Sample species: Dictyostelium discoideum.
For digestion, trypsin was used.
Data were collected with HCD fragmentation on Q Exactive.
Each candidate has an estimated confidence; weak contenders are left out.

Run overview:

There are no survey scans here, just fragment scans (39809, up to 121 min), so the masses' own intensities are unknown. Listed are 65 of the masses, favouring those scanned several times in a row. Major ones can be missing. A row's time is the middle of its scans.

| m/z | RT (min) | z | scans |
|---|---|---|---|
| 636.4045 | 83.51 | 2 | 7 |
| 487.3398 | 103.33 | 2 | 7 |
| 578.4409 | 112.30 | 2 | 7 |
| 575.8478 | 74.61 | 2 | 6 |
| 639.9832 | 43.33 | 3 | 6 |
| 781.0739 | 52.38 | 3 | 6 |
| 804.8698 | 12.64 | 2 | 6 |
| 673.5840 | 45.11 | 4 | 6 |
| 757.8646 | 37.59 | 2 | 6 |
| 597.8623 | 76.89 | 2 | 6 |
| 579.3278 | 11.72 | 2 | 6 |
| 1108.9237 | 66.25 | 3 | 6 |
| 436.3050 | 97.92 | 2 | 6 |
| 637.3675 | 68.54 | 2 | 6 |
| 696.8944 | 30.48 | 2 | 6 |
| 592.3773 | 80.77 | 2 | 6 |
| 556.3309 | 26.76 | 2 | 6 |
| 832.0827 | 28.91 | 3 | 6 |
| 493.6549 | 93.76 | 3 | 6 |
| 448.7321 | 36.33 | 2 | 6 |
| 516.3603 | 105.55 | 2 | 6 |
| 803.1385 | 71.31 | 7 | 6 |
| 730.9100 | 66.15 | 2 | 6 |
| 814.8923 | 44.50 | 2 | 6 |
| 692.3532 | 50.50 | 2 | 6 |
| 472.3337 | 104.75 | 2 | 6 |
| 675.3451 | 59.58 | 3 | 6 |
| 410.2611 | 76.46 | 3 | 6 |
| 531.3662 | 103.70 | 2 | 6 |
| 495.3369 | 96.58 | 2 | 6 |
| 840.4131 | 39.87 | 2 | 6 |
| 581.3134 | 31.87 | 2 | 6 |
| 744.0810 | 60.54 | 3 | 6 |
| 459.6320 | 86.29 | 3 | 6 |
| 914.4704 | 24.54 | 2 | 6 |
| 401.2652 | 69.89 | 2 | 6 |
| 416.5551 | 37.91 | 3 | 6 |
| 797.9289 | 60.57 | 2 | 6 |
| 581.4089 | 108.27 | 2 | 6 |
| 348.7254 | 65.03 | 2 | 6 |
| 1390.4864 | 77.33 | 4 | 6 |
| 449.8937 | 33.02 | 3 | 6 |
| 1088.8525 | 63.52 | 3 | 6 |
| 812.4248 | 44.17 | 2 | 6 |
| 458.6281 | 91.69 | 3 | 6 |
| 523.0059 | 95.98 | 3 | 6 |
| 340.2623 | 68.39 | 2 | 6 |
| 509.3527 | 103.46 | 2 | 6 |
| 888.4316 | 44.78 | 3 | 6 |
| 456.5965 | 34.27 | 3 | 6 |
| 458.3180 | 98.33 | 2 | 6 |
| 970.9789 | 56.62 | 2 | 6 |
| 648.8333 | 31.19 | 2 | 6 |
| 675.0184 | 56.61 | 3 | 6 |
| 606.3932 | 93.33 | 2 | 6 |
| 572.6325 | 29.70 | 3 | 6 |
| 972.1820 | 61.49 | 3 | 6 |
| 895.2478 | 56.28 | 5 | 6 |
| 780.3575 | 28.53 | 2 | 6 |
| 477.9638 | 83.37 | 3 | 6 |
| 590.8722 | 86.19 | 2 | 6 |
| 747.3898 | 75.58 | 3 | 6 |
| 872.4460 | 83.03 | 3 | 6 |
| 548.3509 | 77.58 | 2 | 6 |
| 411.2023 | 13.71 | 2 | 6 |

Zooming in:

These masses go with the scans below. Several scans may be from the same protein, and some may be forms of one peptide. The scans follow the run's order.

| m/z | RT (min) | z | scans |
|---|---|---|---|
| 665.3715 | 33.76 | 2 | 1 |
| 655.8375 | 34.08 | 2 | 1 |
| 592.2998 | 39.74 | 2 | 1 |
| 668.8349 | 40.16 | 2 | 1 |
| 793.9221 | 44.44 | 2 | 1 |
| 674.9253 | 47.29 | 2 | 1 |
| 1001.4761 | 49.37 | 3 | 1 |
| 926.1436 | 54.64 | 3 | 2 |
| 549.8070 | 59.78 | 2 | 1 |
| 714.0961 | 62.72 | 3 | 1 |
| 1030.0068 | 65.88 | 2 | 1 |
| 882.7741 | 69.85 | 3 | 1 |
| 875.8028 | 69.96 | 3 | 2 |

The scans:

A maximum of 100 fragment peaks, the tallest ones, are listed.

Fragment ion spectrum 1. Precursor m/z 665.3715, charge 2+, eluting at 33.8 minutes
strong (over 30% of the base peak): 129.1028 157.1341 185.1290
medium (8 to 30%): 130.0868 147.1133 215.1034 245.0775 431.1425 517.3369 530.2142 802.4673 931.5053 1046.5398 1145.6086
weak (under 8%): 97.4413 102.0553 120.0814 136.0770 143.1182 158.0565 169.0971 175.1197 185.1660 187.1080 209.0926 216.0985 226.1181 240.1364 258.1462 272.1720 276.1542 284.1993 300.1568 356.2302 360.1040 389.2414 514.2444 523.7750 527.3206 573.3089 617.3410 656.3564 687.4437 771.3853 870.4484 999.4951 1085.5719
Possible sequences:
- AIVDEDAVKLEK: almost certain, 99%
Source protein: Elongation factor 2 (efbA, P15112)
What each peak is: {"immonium E": 102.06, "y1-H2O": 129.10, "y1-NH3": 130.09, "y1": 147.11, "a2": 157.13, "b2": 185.13, "int VD-CO": 187.11, "int VD": 215.10, "int DE": 245.08, "y2-H2O": 258.15, "y2": 276.15, "b3": 284.20, "int DED": 360.10, "y3": 389.24, "int DEDA": 431.14, "y4": 517.34, "y9^2+": 523.78, "y10^2+": 573.31, "y6": 687.44, "y7": 802.47, "y8": 931.51, "y9": 1046.54, "y10": 1145.61}

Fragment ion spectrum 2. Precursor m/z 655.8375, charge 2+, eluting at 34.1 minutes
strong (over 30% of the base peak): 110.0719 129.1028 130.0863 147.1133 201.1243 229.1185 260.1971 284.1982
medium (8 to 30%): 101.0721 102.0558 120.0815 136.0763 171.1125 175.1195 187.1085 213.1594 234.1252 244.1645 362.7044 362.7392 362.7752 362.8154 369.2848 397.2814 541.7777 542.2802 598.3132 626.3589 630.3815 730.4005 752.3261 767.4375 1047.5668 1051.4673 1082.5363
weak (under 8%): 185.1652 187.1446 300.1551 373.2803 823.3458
Possible sequences:
- DLAEDHAGIEIK: almost certain, 99%
Source protein: Elongation factor 2 (efbA, P15112)
What each peak is: {"immonium E": 102.06, "immonium H": 110.07, "y1-H2O": 129.10, "y1-NH3": 130.09, "y1": 147.11, "int GI": 171.11, "a2": 201.12, "b2": 229.12, "y2": 260.20, "b3": 300.16, "y10^2+": 541.78, "y10^2+ iso1": 542.28, "y11^2+": 598.31, "y6": 630.38, "b7": 752.33, "y7": 767.44, "b10": 1051.47, "y10": 1082.54}

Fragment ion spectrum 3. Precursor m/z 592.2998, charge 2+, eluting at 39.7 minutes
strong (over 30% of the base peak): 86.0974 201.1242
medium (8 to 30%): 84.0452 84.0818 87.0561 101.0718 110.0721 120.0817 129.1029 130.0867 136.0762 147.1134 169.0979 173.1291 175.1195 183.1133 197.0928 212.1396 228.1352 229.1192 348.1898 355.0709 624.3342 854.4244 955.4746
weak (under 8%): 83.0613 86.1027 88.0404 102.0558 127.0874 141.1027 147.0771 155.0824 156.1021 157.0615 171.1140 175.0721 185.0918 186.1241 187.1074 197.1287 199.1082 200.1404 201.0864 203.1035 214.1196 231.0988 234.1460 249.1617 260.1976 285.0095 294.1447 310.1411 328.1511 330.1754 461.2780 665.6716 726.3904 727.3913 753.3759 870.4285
Possible sequences:
- DITTEYLNSK: almost certain, 99%
Source protein: Guanine nucleotide-binding protein alpha-12 subunit (gpaL, Q54VG1)
What each peak is: {"immonium E-H2O": 84.05, "immonium K-NH3": 84.08, "immonium L/I": 86.10, "immonium N": 87.06, "a1": 88.04, "immonium E": 102.06, "y1-H2O": 129.10, "y1-NH3": 130.09, "immonium Y": 136.08, "y1": 147.11, "int TT-H2O": 185.09, "int LN-CO": 200.14, "a2": 201.12, "int TT": 203.10, "int LN": 228.14, "b2": 229.12, "int TE": 231.10, "y2": 234.15, "y3-H2O": 330.18, "y3": 348.19, "y4": 461.28, "y5": 624.33, "y6": 753.38, "y7": 854.42, "y8": 955.47}

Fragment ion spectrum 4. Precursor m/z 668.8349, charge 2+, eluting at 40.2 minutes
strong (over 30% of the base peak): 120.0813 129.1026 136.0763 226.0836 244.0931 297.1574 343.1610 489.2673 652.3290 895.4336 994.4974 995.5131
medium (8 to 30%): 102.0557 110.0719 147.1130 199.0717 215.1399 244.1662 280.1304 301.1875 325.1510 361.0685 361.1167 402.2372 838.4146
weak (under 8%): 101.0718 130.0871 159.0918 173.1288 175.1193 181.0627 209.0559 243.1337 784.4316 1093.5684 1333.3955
Possible sequences:
- ENVVGWYSTGPK: almost certain, 99%
Source protein: 26S proteasome non-ATPase regulatory subunit 7 (psmD7, Q54WI8)
What each peak is: {"a1": 102.06, "y1-H2O": 129.10, "y1-NH3": 130.09, "immonium Y": 136.08, "y1": 147.11, "immonium W": 159.09, "b2-H2O": 226.08, "b2": 244.09, "y2": 244.17, "y3": 301.19, "b3-H2O": 325.15, "b3": 343.16, "y4": 402.24, "y5": 489.27, "y6": 652.33, "y7": 838.41, "y8": 895.43, "y9": 994.50, "y10": 1093.57}

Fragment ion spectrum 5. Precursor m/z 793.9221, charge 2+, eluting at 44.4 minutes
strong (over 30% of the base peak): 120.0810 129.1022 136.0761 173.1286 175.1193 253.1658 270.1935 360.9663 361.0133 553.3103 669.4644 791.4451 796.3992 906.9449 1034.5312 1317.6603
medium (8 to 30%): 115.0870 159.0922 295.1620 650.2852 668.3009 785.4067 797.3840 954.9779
Possible sequences:
- IRPADQDINELFR: highly likely, 90%
Source protein: 26S proteasome non-ATPase regulatory subunit 7 (psmD7, Q54WI8)
What each peak is: {"immonium F": 120.08, "y1": 175.12, "b2-NH3": 253.17, "b2": 270.19, "b5": 553.31, "precursor-NH3^2+": 785.41, "y6": 791.45, "b7": 796.40, "y8": 1034.53, "y11": 1317.66}

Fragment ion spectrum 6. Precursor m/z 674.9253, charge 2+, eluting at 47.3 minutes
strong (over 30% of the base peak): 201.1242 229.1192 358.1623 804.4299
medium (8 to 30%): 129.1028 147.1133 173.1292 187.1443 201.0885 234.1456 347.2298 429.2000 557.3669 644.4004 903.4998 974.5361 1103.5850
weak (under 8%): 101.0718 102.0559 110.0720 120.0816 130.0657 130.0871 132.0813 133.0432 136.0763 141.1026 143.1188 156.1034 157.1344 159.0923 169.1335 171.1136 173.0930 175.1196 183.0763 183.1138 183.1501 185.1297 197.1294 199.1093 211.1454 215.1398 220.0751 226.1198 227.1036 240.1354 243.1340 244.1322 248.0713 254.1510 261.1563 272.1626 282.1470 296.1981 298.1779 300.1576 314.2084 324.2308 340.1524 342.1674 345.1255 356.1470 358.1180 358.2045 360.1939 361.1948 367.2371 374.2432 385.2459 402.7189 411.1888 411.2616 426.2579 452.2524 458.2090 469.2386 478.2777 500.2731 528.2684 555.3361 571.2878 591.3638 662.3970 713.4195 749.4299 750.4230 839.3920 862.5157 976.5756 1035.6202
Possible sequences:
- SIIALHNLIINK: almost certain, 99%
Source protein: 26S proteasome non-ATPase regulatory subunit 7 (psmD7, Q54WI8)
What each peak is: {"immonium H": 110.07, "y1-H2O": 129.10, "y1-NH3": 130.09, "y1": 147.11, "a2": 173.13, "b2-H2O": 183.11, "b2": 201.12, "y2-NH3": 244.13, "y2": 261.16, "b3-H2O": 296.20, "b3": 314.21, "b4-H2O": 367.24, "y3": 374.24, "b4": 385.25, "y7^2+": 426.26, "int LHNL": 478.28, "b7": 749.43, "b8": 862.52}

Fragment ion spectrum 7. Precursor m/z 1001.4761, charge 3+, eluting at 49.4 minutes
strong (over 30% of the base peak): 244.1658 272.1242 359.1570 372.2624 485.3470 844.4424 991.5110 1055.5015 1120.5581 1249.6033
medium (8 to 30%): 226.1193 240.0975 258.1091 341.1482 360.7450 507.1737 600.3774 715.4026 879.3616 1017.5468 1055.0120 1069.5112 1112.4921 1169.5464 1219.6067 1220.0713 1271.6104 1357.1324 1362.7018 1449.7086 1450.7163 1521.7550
Possible sequences:
- STTSSTTLDSKEDEASIEEFEDDIKPK: almost certain, 99%
Source protein: Small heat shock protein hspG5 (hspG5, Q8MPA7)
What each peak is: {"y2": 244.17, "b3-H2O": 272.12, "b4-H2O": 359.16, "y3": 372.26, "y4": 485.35, "int FEDD": 507.17, "y5": 600.38, "y6": 715.40, "y7": 844.44, "y8": 991.51, "y18^2+": 1055.01, "y19^2+": 1112.49, "y9": 1120.56, "y10": 1249.60, "y24^2+": 1357.13, "y11": 1362.70, "y12": 1449.71, "y12 iso1": 1450.72}

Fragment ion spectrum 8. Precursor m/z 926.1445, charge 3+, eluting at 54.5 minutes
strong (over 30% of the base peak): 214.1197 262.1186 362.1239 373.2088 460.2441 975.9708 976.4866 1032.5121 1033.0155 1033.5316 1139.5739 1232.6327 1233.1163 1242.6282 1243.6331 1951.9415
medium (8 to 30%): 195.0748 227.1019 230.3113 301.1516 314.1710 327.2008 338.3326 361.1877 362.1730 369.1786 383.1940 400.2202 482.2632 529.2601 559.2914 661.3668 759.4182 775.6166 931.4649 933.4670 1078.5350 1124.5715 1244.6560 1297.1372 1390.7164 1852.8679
Possible sequences:
- AIESVNVIVGNTEDKEFGDVTVSPEK: highly likely, 90%
Source protein: Elongation factor 2 (efbA, P15112)
What each peak is: {"int SVN": 301.15, "b3": 314.17, "int NVI": 327.20, "y3": 373.21, "b4-H2O": 383.19, "int SVNV": 400.22, "y4": 460.24, "b5-H2O": 482.26, "y7": 759.42, "y9": 931.46, "y18^2+": 975.97, "y19^2+": 1032.51, "y19^2+ iso1": 1033.02, "y10": 1078.54, "b24-NH3^2+": 1242.63}

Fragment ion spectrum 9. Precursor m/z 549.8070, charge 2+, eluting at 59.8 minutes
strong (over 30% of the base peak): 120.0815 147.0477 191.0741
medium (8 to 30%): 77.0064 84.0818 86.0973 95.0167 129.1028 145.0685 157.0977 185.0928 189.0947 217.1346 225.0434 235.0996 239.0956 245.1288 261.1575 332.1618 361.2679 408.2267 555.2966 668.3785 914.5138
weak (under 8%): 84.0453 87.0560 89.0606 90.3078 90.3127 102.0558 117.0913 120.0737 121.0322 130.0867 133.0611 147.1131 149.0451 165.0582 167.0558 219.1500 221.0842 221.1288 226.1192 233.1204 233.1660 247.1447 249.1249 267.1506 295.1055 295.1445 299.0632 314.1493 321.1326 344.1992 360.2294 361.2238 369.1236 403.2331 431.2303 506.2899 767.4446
Possible sequences:
- SPFVLFFNK: almost certain, 99%
Source protein: Guanine nucleotide-binding protein alpha-12 subunit (gpaL, Q54VG1)
What each peak is: {"immonium K-NH3": 84.08, "immonium L/I": 86.10, "immonium N": 87.06, "immonium F": 120.08, "y1-H2O": 129.10, "y1-NH3": 130.09, "y1": 147.11, "a2": 157.10, "b2": 185.09, "y2": 261.16, "b3-H2O": 314.15, "b3": 332.16, "int PFV": 344.20, "int FVL": 360.23, "a4": 403.23, "y3": 408.23, "b4": 431.23, "y8^2+": 506.29, "y4": 555.30, "y5": 668.38, "y6": 767.44, "y7": 914.51}

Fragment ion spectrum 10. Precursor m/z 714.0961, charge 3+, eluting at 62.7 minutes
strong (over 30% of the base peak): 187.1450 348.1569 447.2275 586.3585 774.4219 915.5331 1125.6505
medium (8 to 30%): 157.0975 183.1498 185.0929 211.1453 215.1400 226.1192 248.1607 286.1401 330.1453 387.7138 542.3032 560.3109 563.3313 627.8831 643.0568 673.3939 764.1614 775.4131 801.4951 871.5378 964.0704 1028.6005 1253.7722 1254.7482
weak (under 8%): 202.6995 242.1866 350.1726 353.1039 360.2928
Possible sequences:
- ITPSYVLLKPIDLTPQLTK: highly likely, 90%
Source protein: Uncharacterized protein (DDB_G0272919, Q1ZXN2)
What each peak is: {"a2": 187.15, "b2": 215.14, "y2": 248.16, "int TPS": 286.14, "int PSY-H2O": 330.15, "int PSY": 348.16, "int SYV": 350.17, "int PSYV": 447.23, "int PSYVL": 560.31, "y10^2+": 563.33, "y5": 586.36, "int PSYVLL": 673.39, "y15^2+": 871.54, "y9": 1028.60, "y10": 1125.65}

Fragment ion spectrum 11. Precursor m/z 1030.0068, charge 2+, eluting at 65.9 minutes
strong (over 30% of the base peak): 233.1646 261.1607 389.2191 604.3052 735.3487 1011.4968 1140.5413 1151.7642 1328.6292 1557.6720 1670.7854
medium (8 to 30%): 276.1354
Possible sequences:
- IFQLNDSTEYLMSNIDR: almost certain, 99%
Source protein: Guanine nucleotide-binding protein alpha-12 subunit (gpaL, Q54VG1)
What each peak is: {"a2": 233.16, "b2": 261.16, "int FQ": 276.14, "b3": 389.22, "y5": 604.31, "y6": 735.35, "y8": 1011.50, "y9": 1140.54, "y11": 1328.63, "y14": 1670.79}

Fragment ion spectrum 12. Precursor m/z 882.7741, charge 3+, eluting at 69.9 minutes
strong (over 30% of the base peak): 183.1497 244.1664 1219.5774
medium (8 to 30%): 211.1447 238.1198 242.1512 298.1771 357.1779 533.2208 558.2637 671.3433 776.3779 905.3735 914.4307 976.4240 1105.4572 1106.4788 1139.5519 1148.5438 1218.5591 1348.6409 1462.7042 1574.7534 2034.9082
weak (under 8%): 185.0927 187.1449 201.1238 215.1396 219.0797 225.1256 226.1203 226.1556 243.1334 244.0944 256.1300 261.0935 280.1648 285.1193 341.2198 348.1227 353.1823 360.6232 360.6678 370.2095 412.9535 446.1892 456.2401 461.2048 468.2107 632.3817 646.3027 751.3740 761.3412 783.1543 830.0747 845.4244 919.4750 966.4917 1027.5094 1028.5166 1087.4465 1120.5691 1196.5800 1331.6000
Possible sequences:
- ASPISMELQDLIEAGSDISSKDDPK: highly likely, 90%
Source protein: Elongation factor 2 (efbA, P15112)
What each peak is: {"y2-H2O": 226.16, "b3-H2O": 238.12, "y2": 244.17, "b3": 256.13, "int SPI-H2O": 280.16, "int SPI": 298.18, "int SME": 348.12, "int LQD": 357.18, "int SKDD": 446.19, "b5": 456.24, "int ISME": 461.20, "int PISME": 558.26, "y6-H2O": 671.34, "y7": 776.38, "y23^3+": 830.07, "y16^2+": 845.42, "y21^2+": 1139.55, "y11": 1148.54, "y12": 1219.58, "y13-NH3": 1331.60, "y13": 1348.64}

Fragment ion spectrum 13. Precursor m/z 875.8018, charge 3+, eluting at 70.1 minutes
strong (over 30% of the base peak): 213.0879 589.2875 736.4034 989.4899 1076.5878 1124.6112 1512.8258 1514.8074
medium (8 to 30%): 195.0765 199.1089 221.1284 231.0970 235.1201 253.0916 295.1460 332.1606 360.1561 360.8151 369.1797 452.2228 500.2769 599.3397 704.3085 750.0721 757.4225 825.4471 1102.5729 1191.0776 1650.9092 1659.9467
Possible sequences:
- [Acetyl]-STFPTSTIVHPTVLLSVVDHYNR: highly likely, 90%
Source protein: 26S proteasome non-ATPase regulatory subunit 7 (psmD7, Q54WI8)
What each peak is: {"int PT": 199.11, "b2-H2O": 213.09, "b2": 231.10, "int HP": 235.12, "y4^2+": 295.15, "b3-H2O": 360.16, "y3": 452.22, "int PTSTI": 500.28, "y4": 589.29, "int PTSTIV": 599.34, "y5": 704.31, "y14^2+": 825.45, "y8": 989.49, "y9": 1102.57, "y20^2+": 1124.61, "y13": 1512.83}

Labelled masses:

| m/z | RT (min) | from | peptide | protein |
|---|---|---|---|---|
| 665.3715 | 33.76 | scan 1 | AIVDEDAVKLEK | efbA |
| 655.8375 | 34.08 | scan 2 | DLAEDHAGIEIK | efbA |
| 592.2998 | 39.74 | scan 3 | DITTEYLNSK | gpaL |
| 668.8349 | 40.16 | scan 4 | ENVVGWYSTGPK | psmD7 |
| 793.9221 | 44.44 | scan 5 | IRPADQDINELFR | psmD7 |
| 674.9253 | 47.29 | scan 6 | SIIALHNLIINK | psmD7 |
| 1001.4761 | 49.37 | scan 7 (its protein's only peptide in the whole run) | STTSSTTLDSKEDEASIEEFEDDIKPK | hspG5 (rests on one peptide) |
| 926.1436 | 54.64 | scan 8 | AIESVNVIVGNTEDKEFGDVTVSPEK | efbA |
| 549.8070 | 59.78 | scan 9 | SPFVLFFNK | gpaL |
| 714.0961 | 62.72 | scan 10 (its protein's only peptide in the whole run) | ITPSYVLLKPIDLTPQLTK | Uncharacterized protein (Q1ZXN2) (rests on one peptide) |
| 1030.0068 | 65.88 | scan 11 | IFQLNDSTEYLMSNIDR | gpaL |
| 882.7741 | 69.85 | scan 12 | ASPISMELQDLIEAGSDISSKDDPK | efbA |
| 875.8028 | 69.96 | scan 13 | [Acetyl]-STFPTSTIVHPTVLLSVVDHYNR | psmD7 |

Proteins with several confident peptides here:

- Scans 1, 2, 8 and 12: 4 peptides of Elongation factor 2 (efbA, P15112). These scans cover residues 179-204, 285-296, 542-553 and 588-612 of its 839 residues.
- Scans 3, 9 and 11: 3 peptides of Guanine nucleotide-binding protein alpha-12 subunit (gpaL, Q54VG1). These scans cover residues 8-17, 149-165 and 265-273 of its 354 residues.
- Scans 4, 5, 6 and 13: 4 peptides of 26S proteasome non-ATPase regulatory subunit 7 (psmD7, Q54WI8). These scans cover residues 2-24, 87-111 and 266-277 of its 325 residues.